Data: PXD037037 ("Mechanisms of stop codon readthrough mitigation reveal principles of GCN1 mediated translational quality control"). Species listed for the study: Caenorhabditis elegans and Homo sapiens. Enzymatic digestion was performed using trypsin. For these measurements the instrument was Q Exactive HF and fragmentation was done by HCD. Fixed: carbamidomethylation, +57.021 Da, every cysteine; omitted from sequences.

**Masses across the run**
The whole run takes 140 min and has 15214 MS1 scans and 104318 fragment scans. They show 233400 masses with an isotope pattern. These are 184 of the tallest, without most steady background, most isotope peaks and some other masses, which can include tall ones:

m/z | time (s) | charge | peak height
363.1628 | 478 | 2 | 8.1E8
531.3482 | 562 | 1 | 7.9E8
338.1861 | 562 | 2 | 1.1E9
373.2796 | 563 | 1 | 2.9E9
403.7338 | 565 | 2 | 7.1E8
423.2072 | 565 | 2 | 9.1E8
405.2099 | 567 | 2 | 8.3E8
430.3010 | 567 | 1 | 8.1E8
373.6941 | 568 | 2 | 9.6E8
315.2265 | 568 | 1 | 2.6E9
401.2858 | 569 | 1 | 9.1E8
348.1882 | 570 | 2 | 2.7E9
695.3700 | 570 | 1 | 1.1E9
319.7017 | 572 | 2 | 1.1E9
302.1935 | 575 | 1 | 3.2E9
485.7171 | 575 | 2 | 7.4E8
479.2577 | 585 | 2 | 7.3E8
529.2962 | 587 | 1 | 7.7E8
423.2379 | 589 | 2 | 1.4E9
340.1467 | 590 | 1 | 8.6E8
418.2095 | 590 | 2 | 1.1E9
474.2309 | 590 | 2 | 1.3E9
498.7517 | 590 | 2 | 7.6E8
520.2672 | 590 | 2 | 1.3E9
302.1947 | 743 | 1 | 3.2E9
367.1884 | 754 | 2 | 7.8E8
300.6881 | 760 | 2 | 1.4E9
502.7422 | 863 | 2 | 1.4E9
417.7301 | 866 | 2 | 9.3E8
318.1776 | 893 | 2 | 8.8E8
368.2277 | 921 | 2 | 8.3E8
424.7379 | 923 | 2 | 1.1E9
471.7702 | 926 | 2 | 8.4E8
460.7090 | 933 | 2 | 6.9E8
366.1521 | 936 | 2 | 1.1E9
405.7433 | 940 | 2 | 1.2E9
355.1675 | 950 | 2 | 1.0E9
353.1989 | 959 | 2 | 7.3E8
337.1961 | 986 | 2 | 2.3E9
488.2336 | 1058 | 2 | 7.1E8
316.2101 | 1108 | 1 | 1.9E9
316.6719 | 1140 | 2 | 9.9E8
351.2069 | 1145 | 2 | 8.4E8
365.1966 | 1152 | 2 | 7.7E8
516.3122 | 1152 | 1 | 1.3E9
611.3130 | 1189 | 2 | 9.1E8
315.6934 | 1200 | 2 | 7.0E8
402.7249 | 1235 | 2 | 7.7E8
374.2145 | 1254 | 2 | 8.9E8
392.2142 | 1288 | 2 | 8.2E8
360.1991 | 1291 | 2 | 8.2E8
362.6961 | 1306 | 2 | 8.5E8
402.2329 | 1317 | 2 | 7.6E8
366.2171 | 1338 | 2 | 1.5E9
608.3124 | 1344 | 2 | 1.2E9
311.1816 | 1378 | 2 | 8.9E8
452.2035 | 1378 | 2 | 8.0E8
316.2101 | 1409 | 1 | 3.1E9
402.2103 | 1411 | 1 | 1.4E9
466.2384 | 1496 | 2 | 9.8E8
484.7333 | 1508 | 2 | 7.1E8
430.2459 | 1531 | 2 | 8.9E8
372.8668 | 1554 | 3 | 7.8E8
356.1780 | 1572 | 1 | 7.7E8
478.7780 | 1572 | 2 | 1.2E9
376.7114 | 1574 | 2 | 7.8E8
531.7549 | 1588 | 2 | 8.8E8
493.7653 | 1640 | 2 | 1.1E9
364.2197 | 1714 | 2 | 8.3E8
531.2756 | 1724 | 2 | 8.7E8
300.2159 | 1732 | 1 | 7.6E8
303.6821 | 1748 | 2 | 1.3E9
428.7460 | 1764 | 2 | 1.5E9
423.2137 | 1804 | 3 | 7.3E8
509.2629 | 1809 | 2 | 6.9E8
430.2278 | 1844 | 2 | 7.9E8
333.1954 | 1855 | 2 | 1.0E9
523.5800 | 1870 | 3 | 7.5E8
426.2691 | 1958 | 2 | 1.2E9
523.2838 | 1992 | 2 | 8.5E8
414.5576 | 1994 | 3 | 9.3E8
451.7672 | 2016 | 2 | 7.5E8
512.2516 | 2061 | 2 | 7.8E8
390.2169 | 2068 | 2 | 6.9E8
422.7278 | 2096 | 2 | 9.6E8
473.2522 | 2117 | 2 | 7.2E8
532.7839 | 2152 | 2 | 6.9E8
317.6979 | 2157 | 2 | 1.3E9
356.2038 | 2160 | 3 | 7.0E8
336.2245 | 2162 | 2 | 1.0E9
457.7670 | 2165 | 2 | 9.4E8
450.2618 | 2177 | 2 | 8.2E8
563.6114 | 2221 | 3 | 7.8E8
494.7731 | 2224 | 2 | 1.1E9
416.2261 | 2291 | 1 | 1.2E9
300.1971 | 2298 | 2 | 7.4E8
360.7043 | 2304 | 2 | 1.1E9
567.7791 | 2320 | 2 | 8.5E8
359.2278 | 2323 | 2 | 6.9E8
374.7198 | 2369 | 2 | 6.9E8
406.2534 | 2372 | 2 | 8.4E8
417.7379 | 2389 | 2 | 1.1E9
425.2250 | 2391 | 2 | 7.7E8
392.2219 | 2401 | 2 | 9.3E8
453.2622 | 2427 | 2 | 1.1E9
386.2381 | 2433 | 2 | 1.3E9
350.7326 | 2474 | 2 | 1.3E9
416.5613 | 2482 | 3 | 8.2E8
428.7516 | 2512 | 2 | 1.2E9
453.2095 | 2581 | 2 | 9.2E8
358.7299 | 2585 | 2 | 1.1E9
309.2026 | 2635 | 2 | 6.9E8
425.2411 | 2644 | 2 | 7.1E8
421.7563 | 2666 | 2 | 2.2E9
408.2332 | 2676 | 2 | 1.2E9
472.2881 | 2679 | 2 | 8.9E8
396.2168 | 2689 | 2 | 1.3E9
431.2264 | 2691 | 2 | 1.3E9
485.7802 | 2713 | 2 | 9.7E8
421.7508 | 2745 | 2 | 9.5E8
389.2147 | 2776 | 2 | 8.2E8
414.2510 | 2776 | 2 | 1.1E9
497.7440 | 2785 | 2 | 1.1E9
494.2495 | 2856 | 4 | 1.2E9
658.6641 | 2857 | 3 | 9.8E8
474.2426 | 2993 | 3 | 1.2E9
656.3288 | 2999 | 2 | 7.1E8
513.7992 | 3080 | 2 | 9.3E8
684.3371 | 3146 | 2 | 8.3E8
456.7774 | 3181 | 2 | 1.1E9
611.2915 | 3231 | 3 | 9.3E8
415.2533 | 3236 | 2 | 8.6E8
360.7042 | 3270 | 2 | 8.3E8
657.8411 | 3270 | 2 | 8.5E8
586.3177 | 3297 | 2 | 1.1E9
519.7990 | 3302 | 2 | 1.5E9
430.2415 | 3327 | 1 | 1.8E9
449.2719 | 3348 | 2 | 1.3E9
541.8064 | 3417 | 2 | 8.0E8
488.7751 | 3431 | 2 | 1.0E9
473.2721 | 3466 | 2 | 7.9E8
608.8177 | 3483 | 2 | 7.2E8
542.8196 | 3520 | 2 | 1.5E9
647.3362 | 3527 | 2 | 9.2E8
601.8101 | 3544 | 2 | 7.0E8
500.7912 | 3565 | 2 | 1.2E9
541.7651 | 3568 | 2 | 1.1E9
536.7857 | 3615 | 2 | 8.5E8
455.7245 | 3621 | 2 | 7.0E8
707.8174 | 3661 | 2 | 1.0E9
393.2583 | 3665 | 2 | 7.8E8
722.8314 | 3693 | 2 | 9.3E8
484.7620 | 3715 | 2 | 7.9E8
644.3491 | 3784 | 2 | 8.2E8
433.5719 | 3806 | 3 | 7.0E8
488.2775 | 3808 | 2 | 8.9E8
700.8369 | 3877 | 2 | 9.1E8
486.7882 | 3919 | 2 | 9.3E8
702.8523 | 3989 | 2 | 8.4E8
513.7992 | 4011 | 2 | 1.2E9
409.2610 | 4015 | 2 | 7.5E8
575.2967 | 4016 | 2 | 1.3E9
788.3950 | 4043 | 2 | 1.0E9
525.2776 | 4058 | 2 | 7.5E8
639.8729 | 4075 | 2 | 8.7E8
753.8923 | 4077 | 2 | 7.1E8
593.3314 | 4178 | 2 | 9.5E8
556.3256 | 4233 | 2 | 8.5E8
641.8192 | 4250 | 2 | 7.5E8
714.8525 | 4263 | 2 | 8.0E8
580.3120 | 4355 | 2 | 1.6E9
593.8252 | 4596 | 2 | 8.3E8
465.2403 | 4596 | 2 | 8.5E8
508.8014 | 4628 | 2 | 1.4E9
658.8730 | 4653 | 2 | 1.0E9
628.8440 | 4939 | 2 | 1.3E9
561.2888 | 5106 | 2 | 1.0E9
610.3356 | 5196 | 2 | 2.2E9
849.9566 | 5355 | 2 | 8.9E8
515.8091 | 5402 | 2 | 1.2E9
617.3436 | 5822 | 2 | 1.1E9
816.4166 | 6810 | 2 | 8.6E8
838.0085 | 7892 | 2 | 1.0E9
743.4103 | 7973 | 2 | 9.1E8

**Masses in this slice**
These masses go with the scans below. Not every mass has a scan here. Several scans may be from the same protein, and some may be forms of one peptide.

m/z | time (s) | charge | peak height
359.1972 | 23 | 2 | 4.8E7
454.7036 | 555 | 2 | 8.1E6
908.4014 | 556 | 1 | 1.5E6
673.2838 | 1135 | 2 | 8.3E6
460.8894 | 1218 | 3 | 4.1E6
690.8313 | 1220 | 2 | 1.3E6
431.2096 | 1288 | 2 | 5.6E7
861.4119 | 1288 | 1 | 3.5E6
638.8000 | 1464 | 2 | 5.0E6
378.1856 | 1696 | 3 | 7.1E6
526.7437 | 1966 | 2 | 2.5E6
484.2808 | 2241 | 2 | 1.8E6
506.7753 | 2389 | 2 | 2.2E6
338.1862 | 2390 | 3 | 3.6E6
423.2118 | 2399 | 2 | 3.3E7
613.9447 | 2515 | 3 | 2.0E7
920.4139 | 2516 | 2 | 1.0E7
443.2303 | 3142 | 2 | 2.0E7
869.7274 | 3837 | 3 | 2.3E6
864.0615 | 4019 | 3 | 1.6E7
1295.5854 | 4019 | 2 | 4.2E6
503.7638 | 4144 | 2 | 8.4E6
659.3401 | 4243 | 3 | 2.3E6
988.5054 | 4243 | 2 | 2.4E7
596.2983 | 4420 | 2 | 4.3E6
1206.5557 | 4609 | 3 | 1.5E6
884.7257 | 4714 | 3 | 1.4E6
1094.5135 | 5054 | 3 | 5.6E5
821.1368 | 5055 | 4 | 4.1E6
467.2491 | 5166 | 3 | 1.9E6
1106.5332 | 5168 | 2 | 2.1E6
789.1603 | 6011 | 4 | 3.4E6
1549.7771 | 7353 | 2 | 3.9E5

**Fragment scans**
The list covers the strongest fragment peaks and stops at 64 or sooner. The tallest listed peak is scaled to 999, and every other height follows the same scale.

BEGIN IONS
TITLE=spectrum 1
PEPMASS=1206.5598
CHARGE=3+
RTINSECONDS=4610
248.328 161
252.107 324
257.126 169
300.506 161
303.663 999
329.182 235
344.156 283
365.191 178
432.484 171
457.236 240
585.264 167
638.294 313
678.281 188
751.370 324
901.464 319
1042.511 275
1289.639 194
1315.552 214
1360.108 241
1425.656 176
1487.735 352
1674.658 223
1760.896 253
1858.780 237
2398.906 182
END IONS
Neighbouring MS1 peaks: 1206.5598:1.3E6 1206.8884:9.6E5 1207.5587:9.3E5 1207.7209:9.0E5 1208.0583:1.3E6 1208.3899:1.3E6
Explained peaks: 901.464 is y9 | 1289.639 is y24(2+) | 252.107 is b2 | 365.191 is b3 | 638.294 is b6 | 751.370 is b7 | 1315.552 is b11 | 1674.658 is b14 | 1858.780 is b16 | 329.182 is y3-H2O | 457.236 is y5-H2O | 1425.656 is y26-NH3(2+) | 344.156 is int GAQS
Interpretation: NHLSGEICEM(ox)QTEELAGNSETLKEPETVGAQSI
Certainty: 90%
From: Pericentriolar material 1 protein (PCM1, Q15154, Homo sapiens)

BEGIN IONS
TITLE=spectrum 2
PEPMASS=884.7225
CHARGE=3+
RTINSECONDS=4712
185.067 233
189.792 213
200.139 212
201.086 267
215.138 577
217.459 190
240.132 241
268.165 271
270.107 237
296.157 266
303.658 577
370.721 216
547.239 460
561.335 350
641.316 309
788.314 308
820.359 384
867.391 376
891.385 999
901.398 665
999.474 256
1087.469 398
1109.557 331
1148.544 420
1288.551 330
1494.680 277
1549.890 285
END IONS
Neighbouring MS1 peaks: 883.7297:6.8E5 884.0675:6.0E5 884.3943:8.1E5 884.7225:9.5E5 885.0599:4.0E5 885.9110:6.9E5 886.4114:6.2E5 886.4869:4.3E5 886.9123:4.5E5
Explained peaks: 547.239 is y5 | 820.359 is y7 | 891.385 is y8 | 1148.544 is y11 | 788.314 is b7 | 901.398 is b8 | 1087.469 is b9 | 867.391 is y16-NH3(2+) | 201.086 is int AE
Interpretation: RGSENEDLWAESEGTVACLGAEDR at M+1
Certainty: 90%
From: Peroxisomal membrane protein PEX13 (PEX13, Q92968, Homo sapiens)

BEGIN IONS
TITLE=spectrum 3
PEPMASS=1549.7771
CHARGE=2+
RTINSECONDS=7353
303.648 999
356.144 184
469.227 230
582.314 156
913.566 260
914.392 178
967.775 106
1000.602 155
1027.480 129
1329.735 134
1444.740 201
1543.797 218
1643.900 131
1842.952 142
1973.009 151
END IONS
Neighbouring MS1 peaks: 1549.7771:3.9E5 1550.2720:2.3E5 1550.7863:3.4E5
Explained peaks: 913.566 is y9 | 1000.602 is y10 | 1329.735 is y13 | 1444.740 is y14 | 1543.797 is y15 | 1842.952 is y18 | 914.392 is b9 | 1027.480 is b10 | 356.144 is int PEE | 469.227 is int PEEL
Interpretation: ASSEAPEELIVEAEVVDAEESPSATVVVIK at M+1
Certainty: 90%
From: Protein MGARP (MGARP, Q8TDB4, Homo sapiens)

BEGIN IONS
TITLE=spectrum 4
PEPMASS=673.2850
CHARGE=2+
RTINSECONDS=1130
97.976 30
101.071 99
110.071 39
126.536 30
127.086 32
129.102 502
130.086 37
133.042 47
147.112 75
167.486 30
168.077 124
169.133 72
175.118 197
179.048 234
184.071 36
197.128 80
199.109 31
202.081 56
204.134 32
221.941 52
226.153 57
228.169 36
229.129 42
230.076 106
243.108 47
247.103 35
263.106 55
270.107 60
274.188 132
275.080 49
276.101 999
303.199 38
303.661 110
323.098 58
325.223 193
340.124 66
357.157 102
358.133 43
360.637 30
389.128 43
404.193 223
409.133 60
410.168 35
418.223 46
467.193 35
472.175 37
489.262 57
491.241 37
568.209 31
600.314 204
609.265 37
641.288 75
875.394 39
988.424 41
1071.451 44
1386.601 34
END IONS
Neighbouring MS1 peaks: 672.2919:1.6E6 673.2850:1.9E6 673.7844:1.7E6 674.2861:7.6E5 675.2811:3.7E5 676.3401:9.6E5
Explained peaks: 179.048 is y1 | 276.101 is y2 | 404.193 is y3 | 600.314 is y5 | 988.424 is y8 | 230.076 is b2 | 358.133 is b3 | 472.175 is b4 | 340.124 is b3-H2O | 568.209 is b5-H2O | 202.081 is a2 | 325.223 is int PVK | 357.157 is int CPV | 101.071 is immonium Q | 133.042 is immonium C(cam)
Interpretation: NDQNNCPVKPC
Certainty: 99%
From: Pericentriolar material 1 protein (PCM1, Q15154, Homo sapiens)

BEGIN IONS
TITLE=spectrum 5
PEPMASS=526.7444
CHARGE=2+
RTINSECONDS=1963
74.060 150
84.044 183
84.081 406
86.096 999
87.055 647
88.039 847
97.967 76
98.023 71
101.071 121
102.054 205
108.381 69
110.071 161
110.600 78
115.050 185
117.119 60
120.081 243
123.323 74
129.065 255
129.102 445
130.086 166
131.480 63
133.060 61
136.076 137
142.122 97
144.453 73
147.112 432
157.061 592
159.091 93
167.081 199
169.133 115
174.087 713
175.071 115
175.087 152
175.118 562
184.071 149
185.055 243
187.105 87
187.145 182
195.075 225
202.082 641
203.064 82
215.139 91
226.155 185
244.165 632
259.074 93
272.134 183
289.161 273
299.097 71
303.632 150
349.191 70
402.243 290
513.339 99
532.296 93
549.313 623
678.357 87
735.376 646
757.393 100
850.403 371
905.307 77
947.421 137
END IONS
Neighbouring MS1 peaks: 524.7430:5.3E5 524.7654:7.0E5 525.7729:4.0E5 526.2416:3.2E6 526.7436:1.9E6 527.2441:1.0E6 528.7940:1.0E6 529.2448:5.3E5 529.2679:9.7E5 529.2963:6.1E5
Explained peaks: 175.118 is y1 | 289.161 is y2 | 402.243 is y3 | 549.313 is y4 | 678.357 is y5 | 735.376 is y6 | 850.403 is y7 | 202.082 is b2 | 272.134 is y2-NH3 | 184.071 is b2-H2O | 185.055 is b2-NH3 | 299.097 is b3-H2O | 87.055 is a1 | 174.087 is a2 | 175.071 is int SD-CO | 203.064 is int SD | 84.044 is immonium E-H2O | 86.096 is immonium L/I | 88.039 is immonium D | 102.054 is immonium E | 120.081 is immonium F
Interpretation: NSDGEFLNR at M+1
Certainty: 99%
From: Paraneoplastic antigen Ma3 (PNMA3, Q9UL41, Homo sapiens)

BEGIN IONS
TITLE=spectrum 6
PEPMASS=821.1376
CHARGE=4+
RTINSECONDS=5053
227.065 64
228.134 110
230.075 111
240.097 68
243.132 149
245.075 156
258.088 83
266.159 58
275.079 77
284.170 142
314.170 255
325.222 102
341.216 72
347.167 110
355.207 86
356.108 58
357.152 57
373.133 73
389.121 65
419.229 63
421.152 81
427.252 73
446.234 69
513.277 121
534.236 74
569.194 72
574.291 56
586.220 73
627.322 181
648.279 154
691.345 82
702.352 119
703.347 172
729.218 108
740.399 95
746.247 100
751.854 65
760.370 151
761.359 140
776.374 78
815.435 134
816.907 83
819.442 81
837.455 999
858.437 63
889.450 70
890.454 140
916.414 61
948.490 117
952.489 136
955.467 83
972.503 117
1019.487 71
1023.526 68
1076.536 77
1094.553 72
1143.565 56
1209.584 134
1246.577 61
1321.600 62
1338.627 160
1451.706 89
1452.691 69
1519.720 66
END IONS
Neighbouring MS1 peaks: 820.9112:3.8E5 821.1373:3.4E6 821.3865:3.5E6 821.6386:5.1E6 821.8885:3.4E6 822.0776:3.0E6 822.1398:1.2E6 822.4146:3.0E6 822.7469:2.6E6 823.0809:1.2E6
Explained peaks: 284.170 is y2 | 355.207 is y3 | 513.277 is y5 | 627.322 is y6 | 740.399 is y7 | 837.455 is y8 | 419.229 is y8(2+) | 1094.553 is y10 | 1209.584 is y11 | 1338.627 is y12 | 1451.706 is y13 | 230.075 is b2 | 586.220 is b5 | 746.247 is b6 | 266.159 is y2-H2O | 819.442 is y8-H2O | 948.490 is y9-NH3 | 1076.536 is y10-H2O | 1321.600 is y12-NH3 | 569.194 is b5-NH3 | 729.218 is b6-NH3 | 227.065 is int ED-H2O | 228.134 is int LN | 243.132 is int LE | 245.075 is int ED | 258.088 is int CP | 275.079 is int NC | 325.222 is int PVK | 341.216 is int LNI | 357.152 is int QNN | 373.133 is int DEQ | 389.121 is int NNC | 421.152 is int PCY | 534.236 is int PCYL | 648.279 is int PCYLN | 761.359 is int PCYLNI
Interpretation: NDQNNCPVKPCYLNILEDEQPLNSAAHK
Certainty: 90%
From: Pericentriolar material 1 protein (PCM1, Q15154, Homo sapiens)

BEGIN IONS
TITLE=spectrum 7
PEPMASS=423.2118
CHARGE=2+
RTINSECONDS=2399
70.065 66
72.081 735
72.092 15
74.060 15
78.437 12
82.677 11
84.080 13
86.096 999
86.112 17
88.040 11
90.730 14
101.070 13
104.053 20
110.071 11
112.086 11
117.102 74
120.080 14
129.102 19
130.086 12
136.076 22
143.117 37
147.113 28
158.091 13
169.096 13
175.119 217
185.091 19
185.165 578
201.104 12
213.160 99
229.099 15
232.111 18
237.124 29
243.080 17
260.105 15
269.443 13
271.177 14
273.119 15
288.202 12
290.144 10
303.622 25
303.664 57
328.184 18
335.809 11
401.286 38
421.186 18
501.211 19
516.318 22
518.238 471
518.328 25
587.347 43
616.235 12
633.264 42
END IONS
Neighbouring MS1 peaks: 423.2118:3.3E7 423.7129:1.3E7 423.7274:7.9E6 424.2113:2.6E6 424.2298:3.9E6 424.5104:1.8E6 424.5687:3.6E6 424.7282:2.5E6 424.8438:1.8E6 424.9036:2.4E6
Explained peaks: 175.119 is y1 | 290.144 is y2 | 421.186 is y3 | 518.238 is y4 | 633.264 is y5 | 213.160 is b2 | 328.184 is b3 | 158.091 is y1-NH3 | 273.119 is y2-NH3 | 501.211 is y4-NH3 | 616.235 is y5-NH3 | 185.165 is a2 | 201.104 is int PM-CO | 229.099 is int PM | 70.065 is immonium P | 72.081 is immonium V | 86.096 is immonium L/I | 88.040 is immonium D | 104.053 is immonium M | 112.086 is immonium R-NH3
Interpretation: LVDPMDR
Certainty: 99%
From: Large ribosomal subunit protein uL24m (MRPL24, Q96A35, Homo sapiens) (or a close relative)

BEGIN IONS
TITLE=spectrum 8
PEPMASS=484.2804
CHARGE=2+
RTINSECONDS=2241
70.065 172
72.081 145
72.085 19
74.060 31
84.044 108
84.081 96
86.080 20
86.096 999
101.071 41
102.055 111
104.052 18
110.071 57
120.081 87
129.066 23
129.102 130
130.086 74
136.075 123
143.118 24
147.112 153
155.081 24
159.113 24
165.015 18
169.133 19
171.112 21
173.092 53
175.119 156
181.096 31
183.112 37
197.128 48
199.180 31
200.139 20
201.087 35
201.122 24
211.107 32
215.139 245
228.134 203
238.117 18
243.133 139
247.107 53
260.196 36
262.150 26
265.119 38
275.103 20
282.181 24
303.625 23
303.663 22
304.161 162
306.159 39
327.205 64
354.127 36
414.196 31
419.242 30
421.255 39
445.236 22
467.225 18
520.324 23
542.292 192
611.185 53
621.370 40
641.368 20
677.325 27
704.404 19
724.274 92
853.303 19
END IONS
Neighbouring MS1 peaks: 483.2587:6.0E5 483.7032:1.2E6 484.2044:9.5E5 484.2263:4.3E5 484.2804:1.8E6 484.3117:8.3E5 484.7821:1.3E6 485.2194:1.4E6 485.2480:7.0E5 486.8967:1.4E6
Explained peaks: 147.112 is y1 | 445.236 is y4 | 542.292 is y5 | 641.368 is y6 | 228.134 is b2 | 327.205 is b3 | 129.102 is y1-H2O | 130.086 is y1-NH3 | 211.107 is b2-NH3 | 200.139 is a2 | 169.133 is int VP-CO | 197.128 is int VP | 70.065 is immonium P | 72.081 is immonium V | 84.081 is immonium K-NH3 | 86.096 is immonium L/I
Interpretation: LNVVPPSNK
Certainty: 70%
From: Coxsackievirus and adenovirus receptor (CXADR, P78310, Homo sapiens), if the peptide is right

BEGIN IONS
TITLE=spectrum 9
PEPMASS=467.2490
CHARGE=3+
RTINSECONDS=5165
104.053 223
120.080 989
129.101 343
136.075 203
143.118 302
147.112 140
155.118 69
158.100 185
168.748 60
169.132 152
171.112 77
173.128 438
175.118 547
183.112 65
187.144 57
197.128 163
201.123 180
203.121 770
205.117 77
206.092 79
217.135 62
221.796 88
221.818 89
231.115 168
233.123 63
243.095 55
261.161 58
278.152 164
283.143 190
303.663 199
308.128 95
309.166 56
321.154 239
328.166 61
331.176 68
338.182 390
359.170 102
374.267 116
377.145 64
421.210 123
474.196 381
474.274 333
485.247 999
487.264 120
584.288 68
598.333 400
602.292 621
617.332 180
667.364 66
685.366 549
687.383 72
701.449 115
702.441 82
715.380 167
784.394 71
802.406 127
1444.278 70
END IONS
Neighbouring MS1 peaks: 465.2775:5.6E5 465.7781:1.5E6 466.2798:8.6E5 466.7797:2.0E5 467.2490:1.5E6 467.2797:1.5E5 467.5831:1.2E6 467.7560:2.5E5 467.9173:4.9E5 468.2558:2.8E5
Explained peaks: 175.118 is y1 | 338.182 is y2 | 485.247 is y3 | 598.333 is y4 | 685.366 is y5 | 487.264 is b5 | 602.292 is b6 | 715.380 is b7 | 802.406 is b8 | 321.154 is y2-NH3 | 584.288 is b6-H2O | 784.394 is b8-H2O | 687.383 is a7 | 173.128 is int IS-CO | 183.112 is int IS-H2O | 201.123 is int IS | 261.161 is int LF | 359.170 is int PGGF | 377.145 is int GGFD | 474.196 is int PGGFD | 120.080 is immonium F | 136.075 is immonium Y
Interpretation: KPGGFDISLFYR
Certainty: 99%
From: X-ray repair cross-complementing protein 6 (XRCC6, P12956, Homo sapiens)

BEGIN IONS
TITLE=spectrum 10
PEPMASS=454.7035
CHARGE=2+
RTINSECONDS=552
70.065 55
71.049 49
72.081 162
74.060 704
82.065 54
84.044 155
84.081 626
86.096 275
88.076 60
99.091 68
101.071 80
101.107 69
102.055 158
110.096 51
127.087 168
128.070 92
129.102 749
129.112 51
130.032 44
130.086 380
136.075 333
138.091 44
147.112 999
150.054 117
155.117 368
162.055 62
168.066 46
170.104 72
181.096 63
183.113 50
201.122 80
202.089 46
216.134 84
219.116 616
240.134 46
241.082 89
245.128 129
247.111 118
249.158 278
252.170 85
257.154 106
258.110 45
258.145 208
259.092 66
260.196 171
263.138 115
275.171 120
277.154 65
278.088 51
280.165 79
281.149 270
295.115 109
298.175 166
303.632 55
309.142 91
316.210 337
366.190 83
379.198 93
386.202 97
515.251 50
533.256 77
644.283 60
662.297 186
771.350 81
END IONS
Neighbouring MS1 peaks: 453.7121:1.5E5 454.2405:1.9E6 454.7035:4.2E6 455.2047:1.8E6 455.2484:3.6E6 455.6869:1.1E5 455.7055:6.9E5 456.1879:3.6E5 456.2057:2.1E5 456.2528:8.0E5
Explained peaks: 147.112 is y1 | 275.171 is y2 | 533.256 is y4 | 662.297 is y5 | 247.111 is b2 | 129.102 is y1-H2O | 130.086 is y1-NH3 | 258.145 is y2-NH3 | 386.202 is y3-H2O | 644.283 is y5-H2O | 183.113 is b2-CH4SO | 219.116 is a2 | 72.081 is immonium V | 84.044 is immonium E-H2O | 84.081 is immonium K-NH3 | 101.071 is immonium Q | 101.107 is immonium K | 102.055 is immonium E
Interpretation: M(ox)VEEEQK
Certainty: 99%
From: Pericentriolar material 1 protein (PCM1, Q15154, Homo sapiens)

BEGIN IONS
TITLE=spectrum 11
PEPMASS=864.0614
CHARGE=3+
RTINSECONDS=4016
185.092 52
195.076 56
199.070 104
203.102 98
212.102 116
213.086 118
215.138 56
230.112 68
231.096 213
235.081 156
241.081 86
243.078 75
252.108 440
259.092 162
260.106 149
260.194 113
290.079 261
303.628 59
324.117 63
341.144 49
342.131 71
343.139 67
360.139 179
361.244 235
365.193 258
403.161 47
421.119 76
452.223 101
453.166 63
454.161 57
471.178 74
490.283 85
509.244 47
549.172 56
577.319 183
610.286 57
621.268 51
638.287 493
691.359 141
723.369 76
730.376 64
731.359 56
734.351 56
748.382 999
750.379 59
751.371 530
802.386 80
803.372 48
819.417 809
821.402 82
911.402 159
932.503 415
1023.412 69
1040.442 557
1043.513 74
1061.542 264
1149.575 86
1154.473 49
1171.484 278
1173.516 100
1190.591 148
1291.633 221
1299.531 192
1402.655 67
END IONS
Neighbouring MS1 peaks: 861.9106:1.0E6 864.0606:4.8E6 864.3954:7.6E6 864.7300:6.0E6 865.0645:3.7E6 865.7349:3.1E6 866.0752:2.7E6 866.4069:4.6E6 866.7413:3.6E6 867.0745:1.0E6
Compared with scan 1, this peptide measures about 1027.50 Da lighter. Shared peaks include that scan's b2, b3, b6 and b7.
Explained peaks: 260.194 is y2 | 361.244 is y3 | 490.283 is y4 | 577.319 is y5 | 691.359 is y6 | 748.382 is y7 | 819.417 is y8 | 932.503 is y9 | 1061.542 is y10 | 1190.591 is y11 | 1291.633 is y12 | 252.108 is b2 | 365.193 is b3 | 452.223 is b4 | 509.244 is b5 | 638.287 is b6 | 751.371 is b7 | 911.402 is b8 | 1040.442 is b9 | 1171.484 is b10 | 1299.531 is b11 | 730.376 is y7-H2O | 731.359 is y7-NH3 | 802.386 is y8-NH3 | 1402.655 is y13-NH3 | 235.081 is b2-NH3 | 621.268 is b6-NH3 | 734.351 is b7-NH3 | 1023.412 is b9-NH3 | 203.102 is int TE-CO | 212.102 is int QT-H2O | 213.086 is int TE-H2O | 215.138 is int TL | 230.112 is int QT | 231.096 is int TE | 241.081 is int EE-H2O | 259.092 is int EE | 260.106 is int MQ | 290.079 is int CE | 342.131 is int TEE-H2O | 360.139 is int TEE | 403.161 is int EIC | 421.119 is int CEM
Interpretation: NHLSGEICEMQTEELAGNSETLK
Certainty: 99%
From: Pericentriolar material 1 protein (PCM1, Q15154, Homo sapiens)

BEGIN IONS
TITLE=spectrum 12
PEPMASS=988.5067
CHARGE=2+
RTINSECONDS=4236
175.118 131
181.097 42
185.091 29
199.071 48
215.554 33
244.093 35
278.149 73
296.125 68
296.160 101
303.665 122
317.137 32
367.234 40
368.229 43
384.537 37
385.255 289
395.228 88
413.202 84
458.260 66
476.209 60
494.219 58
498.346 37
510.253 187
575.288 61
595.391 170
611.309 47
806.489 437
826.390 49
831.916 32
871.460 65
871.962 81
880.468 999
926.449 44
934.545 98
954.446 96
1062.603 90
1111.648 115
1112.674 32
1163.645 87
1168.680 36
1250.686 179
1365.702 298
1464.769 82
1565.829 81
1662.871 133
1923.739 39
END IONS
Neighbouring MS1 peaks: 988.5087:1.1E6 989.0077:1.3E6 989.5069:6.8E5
Explained peaks: 175.118 is y1 | 385.255 is y3 | 498.346 is y4 | 595.391 is y5 | 806.489 is y7 | 934.545 is y8 | 1062.603 is y9 | 1163.645 is y10 | 1250.686 is y11 | 1365.702 is y12 | 1464.769 is y13 | 1565.829 is y14 | 1662.871 is y15 | 880.468 is y16(2+) | 611.309 is b6 | 368.229 is y3-NH3 | 871.460 is y16-H2O(2+) | 871.962 is y16-NH3(2+) | 199.071 is b2-H2O | 296.125 is b3-H2O | 494.219 is b5-H2O | 185.091 is int SP | 278.149 is int PPT-H2O | 296.160 is int PPT | 395.228 is int PPTV | 413.202 is int PTVD | 510.253 is int PPTVD
Interpretation: ESPPTVDSTQQPNPLPLR
Certainty: 99%
From: Pericentriolar material 1 protein (PCM1, Q15154, Homo sapiens)

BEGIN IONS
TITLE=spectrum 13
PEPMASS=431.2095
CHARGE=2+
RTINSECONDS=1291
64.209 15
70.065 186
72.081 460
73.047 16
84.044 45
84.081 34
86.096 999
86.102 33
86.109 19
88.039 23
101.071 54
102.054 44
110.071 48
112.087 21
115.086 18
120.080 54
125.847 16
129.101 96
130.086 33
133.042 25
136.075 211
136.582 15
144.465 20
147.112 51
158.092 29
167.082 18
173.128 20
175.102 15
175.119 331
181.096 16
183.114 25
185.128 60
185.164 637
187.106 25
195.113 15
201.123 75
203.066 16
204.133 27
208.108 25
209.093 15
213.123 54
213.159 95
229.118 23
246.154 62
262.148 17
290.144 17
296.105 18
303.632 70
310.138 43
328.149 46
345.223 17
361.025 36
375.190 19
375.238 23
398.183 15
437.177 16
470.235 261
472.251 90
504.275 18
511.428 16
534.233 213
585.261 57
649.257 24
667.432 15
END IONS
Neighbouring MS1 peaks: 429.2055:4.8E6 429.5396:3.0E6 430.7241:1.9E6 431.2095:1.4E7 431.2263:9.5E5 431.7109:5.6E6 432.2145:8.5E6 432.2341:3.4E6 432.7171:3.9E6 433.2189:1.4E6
Relative to scan 7, the neutral mass is about 16.00 Da heavier. Recurring here: scan 7's b2, y1 and y2. Shifted by that mass: that scan's y3 to 437.177, y4 to 534.233, y5 to 649.257.
Explained peaks: 175.119 is y1 | 290.144 is y2 | 437.177 is y3 | 534.233 is y4 | 649.257 is y5 | 213.159 is b2 | 158.092 is y1-NH3 | 470.235 is y4-CH4SO | 585.261 is y5-CH4SO | 185.164 is a2 | 70.065 is immonium P | 72.081 is immonium V | 86.096 is immonium L/I | 88.039 is immonium D | 112.087 is immonium R-NH3
Interpretation: LVDPM(ox)DR
Certainty: 99%
From: Large ribosomal subunit protein uL24m (MRPL24, Q96A35, Homo sapiens) (or a close relative)

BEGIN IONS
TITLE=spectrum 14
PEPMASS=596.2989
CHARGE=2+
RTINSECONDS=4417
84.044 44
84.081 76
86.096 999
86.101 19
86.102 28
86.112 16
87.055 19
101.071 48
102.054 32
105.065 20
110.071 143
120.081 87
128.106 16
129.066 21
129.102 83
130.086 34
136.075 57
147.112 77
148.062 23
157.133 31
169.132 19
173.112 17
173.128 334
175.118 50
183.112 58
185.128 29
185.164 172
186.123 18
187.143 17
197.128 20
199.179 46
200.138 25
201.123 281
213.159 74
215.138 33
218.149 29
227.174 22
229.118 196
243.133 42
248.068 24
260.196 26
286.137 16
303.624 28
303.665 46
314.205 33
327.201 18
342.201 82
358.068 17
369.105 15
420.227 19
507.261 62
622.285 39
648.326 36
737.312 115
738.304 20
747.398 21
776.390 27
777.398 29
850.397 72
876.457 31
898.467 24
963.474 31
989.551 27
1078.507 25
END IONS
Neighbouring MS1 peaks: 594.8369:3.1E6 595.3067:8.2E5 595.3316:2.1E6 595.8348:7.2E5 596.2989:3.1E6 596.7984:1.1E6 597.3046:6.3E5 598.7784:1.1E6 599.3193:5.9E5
Explained peaks: 147.112 is y1 | 260.196 is y2 | 420.227 is y3 | 507.261 is y4 | 622.285 is y5 | 737.312 is y6 | 850.397 is y7 | 963.474 is y8 | 1078.507 is y9 | 229.118 is b2 | 342.201 is b3 | 129.102 is y1-H2O | 130.086 is y1-NH3 | 201.123 is a2 | 314.205 is a3 | 199.179 is int LL-CO | 227.174 is int LL | 248.068 is int SC | 84.081 is immonium K-NH3 | 86.096 is immonium L/I
Interpretation: IDLLDDSCIK
Certainty: 99%
From: Ras-related protein Rab-23 (RAB23, Q9ULC3, Homo sapiens)

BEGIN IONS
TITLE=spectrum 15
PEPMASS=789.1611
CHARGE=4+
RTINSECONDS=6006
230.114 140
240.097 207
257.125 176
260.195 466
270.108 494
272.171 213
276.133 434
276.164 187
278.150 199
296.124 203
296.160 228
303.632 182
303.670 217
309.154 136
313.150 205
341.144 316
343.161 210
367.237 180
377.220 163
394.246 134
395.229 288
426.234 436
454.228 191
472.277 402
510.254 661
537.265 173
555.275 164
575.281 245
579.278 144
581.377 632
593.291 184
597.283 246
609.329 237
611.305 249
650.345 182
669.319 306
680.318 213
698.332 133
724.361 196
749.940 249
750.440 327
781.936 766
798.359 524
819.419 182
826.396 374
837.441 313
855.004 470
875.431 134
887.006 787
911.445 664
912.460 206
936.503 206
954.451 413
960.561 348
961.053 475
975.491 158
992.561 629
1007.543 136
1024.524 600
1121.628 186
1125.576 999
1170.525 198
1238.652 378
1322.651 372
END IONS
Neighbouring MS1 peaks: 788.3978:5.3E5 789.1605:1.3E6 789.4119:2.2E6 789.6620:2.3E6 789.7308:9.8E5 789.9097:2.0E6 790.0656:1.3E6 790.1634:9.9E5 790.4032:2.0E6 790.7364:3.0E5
Explained peaks: 272.171 is y2 | 581.377 is y5 | 781.936 is y13(2+) | 887.006 is y15(2+) | 992.561 is y17(2+) | 611.305 is b6 | 1170.525 is b11 | 749.940 is y13-CH4SO(2+) | 855.004 is y15-CH4SO(2+) | 960.561 is y17-CH4SO(2+) | 296.124 is b3-H2O | 593.291 is b6-H2O | 750.440 is y13-CH4SO(2+) isotope
Interpretation: ESPPTVDSTQQPNPLPLRLPEM(ox)EPLVPR
Certainty: 60%
From: Pericentriolar material 1 protein (PCM1, Q15154, Homo sapiens), if the peptide is right
Probably mixed in: GPDALTLLEYTETR (2+), giving 270.108 is b3 | 276.164 is y2 | 341.144 is b4 | 454.228 is b5 | 555.275 is b6 | 669.319 is y5 | 798.359 is y6 | 911.445 is y7 | 1024.524 is y8 | 1125.576 is y9

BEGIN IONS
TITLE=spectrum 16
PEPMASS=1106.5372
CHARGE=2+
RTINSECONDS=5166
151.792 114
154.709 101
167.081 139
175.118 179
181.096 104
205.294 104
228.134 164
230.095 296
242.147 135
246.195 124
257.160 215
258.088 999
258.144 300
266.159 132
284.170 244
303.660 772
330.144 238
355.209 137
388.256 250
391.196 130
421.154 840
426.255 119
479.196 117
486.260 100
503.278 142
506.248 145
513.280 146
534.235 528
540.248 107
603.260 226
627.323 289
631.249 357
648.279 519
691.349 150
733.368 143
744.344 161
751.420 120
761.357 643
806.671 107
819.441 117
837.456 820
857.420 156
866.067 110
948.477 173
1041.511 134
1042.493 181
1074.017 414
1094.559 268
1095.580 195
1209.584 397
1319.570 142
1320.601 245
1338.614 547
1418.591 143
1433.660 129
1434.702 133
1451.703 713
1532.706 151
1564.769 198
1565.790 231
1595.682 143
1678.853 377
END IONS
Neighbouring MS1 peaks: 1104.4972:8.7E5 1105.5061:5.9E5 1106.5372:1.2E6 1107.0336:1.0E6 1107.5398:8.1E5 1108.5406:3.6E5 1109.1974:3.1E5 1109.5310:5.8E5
Compared with scan 6, the neutral mass is about 1069.46 Da lighter. The peaks in common include scan 6's y3, y5, y6, y8, y10, y11, y12 and y13.
Explained peaks: 284.170 is y2 | 355.209 is y3 | 513.280 is y5 | 627.323 is y6 | 837.456 is y8 | 1094.559 is y10 | 1209.584 is y11 | 1338.614 is y12 | 1451.703 is y13 | 1564.769 is y14 | 1678.853 is y15 | 258.088 is b2 | 421.154 is b3 | 534.235 is b4 | 648.279 is b5 | 761.357 is b6 | 266.159 is y2-H2O | 819.441 is y8-H2O | 948.477 is y9-NH3 | 1320.601 is y12-H2O | 1434.702 is y13-NH3 | 631.249 is b5-NH3 | 744.344 is b6-NH3 | 857.420 is b7-NH3 | 230.095 is a2 | 733.368 is a6 | 228.134 is int LN | 391.196 is int YLN
Interpretation: PCYLNILEDEQPLNSAAHK
Certainty: 98%
From: Pericentriolar material 1 protein (PCM1, Q15154, Homo sapiens)

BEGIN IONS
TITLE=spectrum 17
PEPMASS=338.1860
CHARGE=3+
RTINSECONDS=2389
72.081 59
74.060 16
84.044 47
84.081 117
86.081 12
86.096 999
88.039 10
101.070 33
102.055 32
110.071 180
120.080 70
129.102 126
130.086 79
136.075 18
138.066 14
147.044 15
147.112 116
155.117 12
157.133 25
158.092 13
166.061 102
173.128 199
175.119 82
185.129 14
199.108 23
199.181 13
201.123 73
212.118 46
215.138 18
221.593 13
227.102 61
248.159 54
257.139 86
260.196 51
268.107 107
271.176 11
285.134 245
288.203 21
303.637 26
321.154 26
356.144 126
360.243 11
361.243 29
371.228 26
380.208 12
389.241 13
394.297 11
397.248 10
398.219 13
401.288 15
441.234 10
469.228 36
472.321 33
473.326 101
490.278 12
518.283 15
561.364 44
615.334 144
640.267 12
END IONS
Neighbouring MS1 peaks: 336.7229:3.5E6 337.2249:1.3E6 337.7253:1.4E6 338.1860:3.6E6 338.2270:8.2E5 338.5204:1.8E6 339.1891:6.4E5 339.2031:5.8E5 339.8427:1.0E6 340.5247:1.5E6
Explained peaks: 147.112 is y1 | 74.060 is y1(2+) | 260.196 is y2 | 389.241 is y3 | 518.283 is y4 | 615.334 is y5 | 398.219 is b3 | 129.102 is y1-H2O | 130.086 is y1-NH3 | 371.228 is y3-H2O | 441.234 is y7-H2O(2+) | 380.208 is b3-H2O | 199.108 is int PE-CO | 227.102 is int PE | 257.139 is int FH-CO | 285.134 is int FH | 356.144 is int PEE | 469.228 is int PEEL | 84.044 is immonium E-H2O | 84.081 is immonium K-NH3 | 86.096 is immonium L/I | 102.055 is immonium E | 110.071 is immonium H | 120.080 is immonium F
Interpretation: LFHPEELK
Certainty: 99%
From: E3 ISG15--protein ligase HERC5 (HERC5, Q9UII4, Homo sapiens)

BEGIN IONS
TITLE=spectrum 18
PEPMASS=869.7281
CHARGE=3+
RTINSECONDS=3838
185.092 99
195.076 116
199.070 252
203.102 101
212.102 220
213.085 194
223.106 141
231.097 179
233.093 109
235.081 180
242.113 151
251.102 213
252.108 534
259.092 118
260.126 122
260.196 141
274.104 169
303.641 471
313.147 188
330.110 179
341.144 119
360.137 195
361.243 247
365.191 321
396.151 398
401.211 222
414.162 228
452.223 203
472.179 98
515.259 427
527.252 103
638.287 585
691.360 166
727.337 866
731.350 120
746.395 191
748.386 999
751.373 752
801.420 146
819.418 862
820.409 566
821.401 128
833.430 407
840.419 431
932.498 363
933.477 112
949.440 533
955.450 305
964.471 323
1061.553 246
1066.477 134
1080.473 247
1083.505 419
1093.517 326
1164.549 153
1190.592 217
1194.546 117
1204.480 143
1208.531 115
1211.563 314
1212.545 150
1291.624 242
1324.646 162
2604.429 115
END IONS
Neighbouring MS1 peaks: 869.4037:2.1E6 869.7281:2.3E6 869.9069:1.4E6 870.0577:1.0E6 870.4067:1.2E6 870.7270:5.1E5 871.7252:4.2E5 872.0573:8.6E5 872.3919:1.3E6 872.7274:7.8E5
Explained peaks: 260.196 is y2 | 361.243 is y3 | 691.360 is y6 | 748.386 is y7 | 819.418 is y8 | 932.498 is y9 | 1061.553 is y10 | 1190.592 is y11 | 1291.624 is y12 | 252.108 is b2 | 365.191 is b3 | 452.223 is b4 | 638.287 is b6 | 751.373 is b7 | 731.350 is y7-NH3 | 401.211 is y8-H2O(2+) | 235.081 is b2-NH3 | 274.104 is int SGE | 360.137 is int TEE
Interpretation: NHLSGEICEM(ox)QTEELAGNSETLK at M+1
Certainty: 98%
From: Pericentriolar material 1 protein (PCM1, Q15154, Homo sapiens)

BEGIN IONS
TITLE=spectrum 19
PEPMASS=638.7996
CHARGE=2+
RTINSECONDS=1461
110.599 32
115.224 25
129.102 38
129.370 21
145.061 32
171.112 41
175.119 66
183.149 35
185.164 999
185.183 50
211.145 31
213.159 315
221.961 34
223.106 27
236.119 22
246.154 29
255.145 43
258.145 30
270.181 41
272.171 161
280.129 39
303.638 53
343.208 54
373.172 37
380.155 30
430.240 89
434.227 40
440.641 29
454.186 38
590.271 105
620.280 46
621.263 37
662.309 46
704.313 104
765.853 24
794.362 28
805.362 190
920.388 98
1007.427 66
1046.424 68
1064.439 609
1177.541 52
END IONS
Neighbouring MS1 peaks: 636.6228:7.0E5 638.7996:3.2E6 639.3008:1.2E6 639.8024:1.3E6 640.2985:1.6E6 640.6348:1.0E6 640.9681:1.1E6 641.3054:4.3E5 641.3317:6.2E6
Explained peaks: 175.119 is y1 | 272.171 is y2 | 343.208 is y3 | 430.240 is y4 | 590.271 is y5 | 704.313 is y6 | 805.362 is y7 | 920.388 is y8 | 1007.427 is y9 | 1064.439 is y10 | 213.159 is b2 | 270.181 is b3 | 255.145 is y2-NH3 | 1046.424 is y10-H2O | 185.164 is a2 | 145.061 is int GS | 171.112 is int LG | 258.145 is int LGS | 373.172 is int LGSD
Interpretation: VLGSDTNCSAPR
Certainty: 99%
From: Paraneoplastic antigen Ma3 (PNMA3, Q9UL41, Homo sapiens)

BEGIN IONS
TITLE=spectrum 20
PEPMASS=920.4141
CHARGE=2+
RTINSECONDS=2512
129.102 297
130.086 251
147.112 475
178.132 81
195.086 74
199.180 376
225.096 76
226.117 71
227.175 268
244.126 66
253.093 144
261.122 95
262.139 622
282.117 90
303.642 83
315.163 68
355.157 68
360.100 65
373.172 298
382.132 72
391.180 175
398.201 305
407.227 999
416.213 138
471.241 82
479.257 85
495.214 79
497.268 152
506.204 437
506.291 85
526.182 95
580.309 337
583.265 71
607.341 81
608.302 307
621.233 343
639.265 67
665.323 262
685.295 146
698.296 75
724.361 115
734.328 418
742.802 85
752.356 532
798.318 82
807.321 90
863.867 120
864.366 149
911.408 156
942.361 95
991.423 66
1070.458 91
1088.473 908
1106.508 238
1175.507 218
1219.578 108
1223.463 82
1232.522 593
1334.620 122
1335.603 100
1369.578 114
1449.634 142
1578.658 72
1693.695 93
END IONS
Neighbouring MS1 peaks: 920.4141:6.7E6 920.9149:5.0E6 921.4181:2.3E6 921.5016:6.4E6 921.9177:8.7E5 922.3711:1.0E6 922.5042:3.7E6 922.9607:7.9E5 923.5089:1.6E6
Explained peaks: 147.112 is y1 | 262.139 is y2 | 391.180 is y3 | 506.204 is y4 | 621.233 is y5 | 734.328 is y6 | 991.423 is y9 | 1088.473 is y10 | 1175.507 is y11 | 1232.522 is y12 | 1369.578 is y13 | 685.295 is y13(2+) | 742.802 is y14(2+) | 807.321 is y15(2+) | 863.867 is y16(2+) | 227.175 is b2 | 471.241 is b4 | 608.302 is b5 | 665.323 is b6 | 752.356 is b7 | 1106.508 is b11 | 1219.578 is b12 | 1334.620 is b13 | 1449.634 is b14 | 1693.695 is b16 | 129.102 is y1-H2O | 130.086 is y1-NH3 | 244.126 is y2-H2O | 373.172 is y3-H2O | 1070.458 is y10-H2O | 798.318 is y15-H2O(2+) | 199.180 is a2 | 580.309 is a5 | 724.361 is a7 | 911.408 is parent-H2O(2+) | 195.086 is int HG | 225.096 is int DH-CO | 226.117 is int PAG | 253.093 is int DH | 282.117 is int HGS | 355.157 is int PAGE | 360.100 is int DDE | 382.132 is int EDH | 864.366 is y16(2+) isotope
Interpretation: ILEDHGSPAGEIDDEDK
Certainty: 99%
From: Pericentriolar material 1 protein (PCM1, Q15154, Homo sapiens)

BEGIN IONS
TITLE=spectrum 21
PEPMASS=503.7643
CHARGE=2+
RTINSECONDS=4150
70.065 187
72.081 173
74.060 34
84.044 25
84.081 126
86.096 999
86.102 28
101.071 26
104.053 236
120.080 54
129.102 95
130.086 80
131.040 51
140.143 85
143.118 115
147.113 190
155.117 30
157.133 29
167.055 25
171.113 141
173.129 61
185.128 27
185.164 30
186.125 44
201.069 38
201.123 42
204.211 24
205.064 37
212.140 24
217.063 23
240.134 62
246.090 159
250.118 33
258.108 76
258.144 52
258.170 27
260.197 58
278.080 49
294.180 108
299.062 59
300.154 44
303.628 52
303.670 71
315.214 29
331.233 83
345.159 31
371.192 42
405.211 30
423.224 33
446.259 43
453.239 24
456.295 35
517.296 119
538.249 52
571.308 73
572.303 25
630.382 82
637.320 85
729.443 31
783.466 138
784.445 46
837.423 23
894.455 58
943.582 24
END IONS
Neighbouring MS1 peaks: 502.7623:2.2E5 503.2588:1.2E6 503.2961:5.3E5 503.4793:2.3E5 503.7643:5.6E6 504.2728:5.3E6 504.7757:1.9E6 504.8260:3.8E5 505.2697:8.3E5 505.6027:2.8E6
Explained peaks: 147.113 is y1 | 294.180 is y2 | 423.224 is y3 | 637.320 is y5 | 186.125 is b2 | 129.102 is y1-H2O | 130.086 is y1-NH3 | 405.211 is y3-H2O | 70.065 is immonium P | 72.081 is immonium V | 84.044 is immonium E-H2O | 84.081 is immonium K-NH3 | 120.080 is immonium F
Interpretation: KGSPDVEFK
Certainty: 95%
From: Isoform 4 of Tyrosine-protein phosphatase non-receptor type substrate 1 (SIRPA, P78324-4, Homo sapiens)

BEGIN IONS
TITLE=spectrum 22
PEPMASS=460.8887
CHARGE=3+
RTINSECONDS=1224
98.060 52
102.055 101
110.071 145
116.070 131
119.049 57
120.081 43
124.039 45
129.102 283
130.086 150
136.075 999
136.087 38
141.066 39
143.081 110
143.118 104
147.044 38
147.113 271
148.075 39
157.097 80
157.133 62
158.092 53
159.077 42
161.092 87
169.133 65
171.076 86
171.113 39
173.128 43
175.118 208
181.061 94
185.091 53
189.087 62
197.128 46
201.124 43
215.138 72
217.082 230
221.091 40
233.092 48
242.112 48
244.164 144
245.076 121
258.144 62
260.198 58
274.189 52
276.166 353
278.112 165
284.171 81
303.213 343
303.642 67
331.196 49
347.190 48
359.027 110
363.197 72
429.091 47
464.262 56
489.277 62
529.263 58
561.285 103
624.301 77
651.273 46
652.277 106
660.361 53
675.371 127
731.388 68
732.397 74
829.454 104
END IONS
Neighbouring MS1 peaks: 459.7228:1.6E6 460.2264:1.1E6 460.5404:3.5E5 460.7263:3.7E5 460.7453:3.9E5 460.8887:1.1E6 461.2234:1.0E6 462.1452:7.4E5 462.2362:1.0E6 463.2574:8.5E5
Explained peaks: 175.118 is y1 | 303.213 is y2 | 489.277 is y4 | 675.371 is y6 | 732.397 is y7 | 829.454 is y8 | 221.091 is b2 | 158.092 is y1-NH3 | 242.112 is int PGS | 258.144 is int SVA | 136.075 is immonium Y
Interpretation: YGM(ox)SPPGSVADKR
Certainty: 99%
From: Large ribosomal subunit protein uL24m (MRPL24, Q96A35, Homo sapiens)

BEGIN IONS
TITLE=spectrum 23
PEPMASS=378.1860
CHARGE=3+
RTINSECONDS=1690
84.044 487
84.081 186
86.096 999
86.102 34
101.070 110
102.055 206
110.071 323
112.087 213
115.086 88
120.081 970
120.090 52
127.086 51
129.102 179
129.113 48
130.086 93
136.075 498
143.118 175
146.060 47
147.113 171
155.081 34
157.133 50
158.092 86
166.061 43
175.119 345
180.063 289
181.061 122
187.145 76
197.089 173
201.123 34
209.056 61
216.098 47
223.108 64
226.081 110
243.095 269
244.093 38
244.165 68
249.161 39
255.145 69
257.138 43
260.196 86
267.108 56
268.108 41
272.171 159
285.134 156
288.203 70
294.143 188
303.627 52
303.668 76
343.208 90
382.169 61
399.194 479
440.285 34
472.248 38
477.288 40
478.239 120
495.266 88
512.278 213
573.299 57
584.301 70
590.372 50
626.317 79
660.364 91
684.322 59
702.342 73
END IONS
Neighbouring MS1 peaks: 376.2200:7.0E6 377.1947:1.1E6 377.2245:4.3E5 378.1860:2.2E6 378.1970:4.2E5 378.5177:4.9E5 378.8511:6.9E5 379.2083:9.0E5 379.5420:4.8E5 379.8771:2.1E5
Explained peaks: 147.113 is y1 | 260.196 is y2 | 187.145 is y3(2+) | 244.093 is b2 | 129.102 is y1-H2O | 130.086 is y1-NH3 | 226.081 is b2-H2O | 101.070 is a1 | 216.098 is a2 | 84.044 is immonium Q-NH3 | 84.081 is immonium K-NH3 | 86.096 is immonium L/I
Interpretation: QDDQTGDLIK
Certainty: 65%
Not ruled out: KRCESAEPR (prob. 5%)
From: eIF-2-alpha kinase GCN2 (EIF2AK4, Q9P2K8, Homo sapiens), if the peptide is right

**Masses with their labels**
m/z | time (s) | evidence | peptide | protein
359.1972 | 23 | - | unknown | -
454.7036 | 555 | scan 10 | M(ox)VEEEQK | PCM1
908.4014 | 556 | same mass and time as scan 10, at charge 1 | M(ox)VEEEQK | PCM1
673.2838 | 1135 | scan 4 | NDQNNCPVKPC | PCM1
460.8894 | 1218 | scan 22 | YGM(ox)SPPGSVADKR | MRPL24
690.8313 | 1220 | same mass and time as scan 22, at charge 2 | YGM(ox)SPPGSVADKR | MRPL24
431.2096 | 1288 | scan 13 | LVDPM(ox)DR | MRPL24 (or a close relative)
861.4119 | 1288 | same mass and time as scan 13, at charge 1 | LVDPM(ox)DR | MRPL24 (or a close relative)
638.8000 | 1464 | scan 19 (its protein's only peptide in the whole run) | VLGSDTNCSAPR | PNMA3 (rests on one peptide)
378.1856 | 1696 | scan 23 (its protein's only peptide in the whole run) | QDDQTGDLIK (uncertain) | EIF2AK4, if the peptide is right (rests on one peptide)
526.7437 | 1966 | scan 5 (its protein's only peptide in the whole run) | NSDGEFLNR at M+1 | PNMA3 (rests on one peptide)
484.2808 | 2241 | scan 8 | LNVVPPSNK (uncertain) | CXADR, if the peptide is right
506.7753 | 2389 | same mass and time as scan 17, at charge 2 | LFHPEELK | HERC5
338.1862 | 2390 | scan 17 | LFHPEELK | HERC5
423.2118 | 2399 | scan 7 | LVDPMDR | MRPL24 (or a close relative)
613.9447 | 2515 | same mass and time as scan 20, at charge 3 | ILEDHGSPAGEIDDEDK | PCM1
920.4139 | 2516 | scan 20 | ILEDHGSPAGEIDDEDK | PCM1
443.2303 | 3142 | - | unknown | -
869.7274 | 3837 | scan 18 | NHLSGEICEM(ox)QTEELAGNSETLK at M+1 | PCM1
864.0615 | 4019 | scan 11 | NHLSGEICEMQTEELAGNSETLK | PCM1
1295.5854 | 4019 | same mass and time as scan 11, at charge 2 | NHLSGEICEMQTEELAGNSETLK | PCM1
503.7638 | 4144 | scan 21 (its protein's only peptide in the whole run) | KGSPDVEFK | SIRPA (rests on one peptide)
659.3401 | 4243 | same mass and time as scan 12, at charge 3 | ESPPTVDSTQQPNPLPLR | PCM1
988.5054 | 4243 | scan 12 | ESPPTVDSTQQPNPLPLR | PCM1
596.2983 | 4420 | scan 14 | IDLLDDSCIK | RAB23
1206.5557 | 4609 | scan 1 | NHLSGEICEM(ox)QTEELAGNSETLKEPETVGAQSI | PCM1
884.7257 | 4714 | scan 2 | RGSENEDLWAESEGTVACLGAEDR at M+1 | PEX13
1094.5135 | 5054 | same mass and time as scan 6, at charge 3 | NDQNNCPVKPCYLNILEDEQPLNSAAHK | PCM1
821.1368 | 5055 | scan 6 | NDQNNCPVKPCYLNILEDEQPLNSAAHK | PCM1
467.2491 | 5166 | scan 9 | KPGGFDISLFYR | XRCC6
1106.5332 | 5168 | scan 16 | PCYLNILEDEQPLNSAAHK | PCM1
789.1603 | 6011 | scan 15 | ESPPTVDSTQQPNPLPLRLPEM(ox)EPLVPR (uncertain) | PCM1, if the peptide is right
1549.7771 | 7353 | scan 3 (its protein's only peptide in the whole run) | ASSEAPEELIVEAEVVDAEESPSATVVVIK at M+1 | MGARP (rests on one peptide)

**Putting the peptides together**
- Scans 1, 4, 6, 10, 11, 12, 16, 18 and 20: 8 peptides of Pericentriolar material 1 protein (PCM1, Q15154, Homo sapiens). These scans cover residues 1724-1740, 1862-1907 and 1985-2024 of its 2024 residues. Scan 15 may belong here too.
- Scans 5 and 19: 2 peptides of Paraneoplastic antigen Ma3 (PNMA3, Q9UL41, Homo sapiens). These scans cover residues 97-105 and 123-134 of its 463 residues.
- Scans 7, 13 and 22: 2 peptides of Large ribosomal subunit protein uL24m (MRPL24, Q96A35, Homo sapiens). These scans cover residues 21-33 and 122-128 of its 216 residues. 1 of the peptides could also come from a close relative.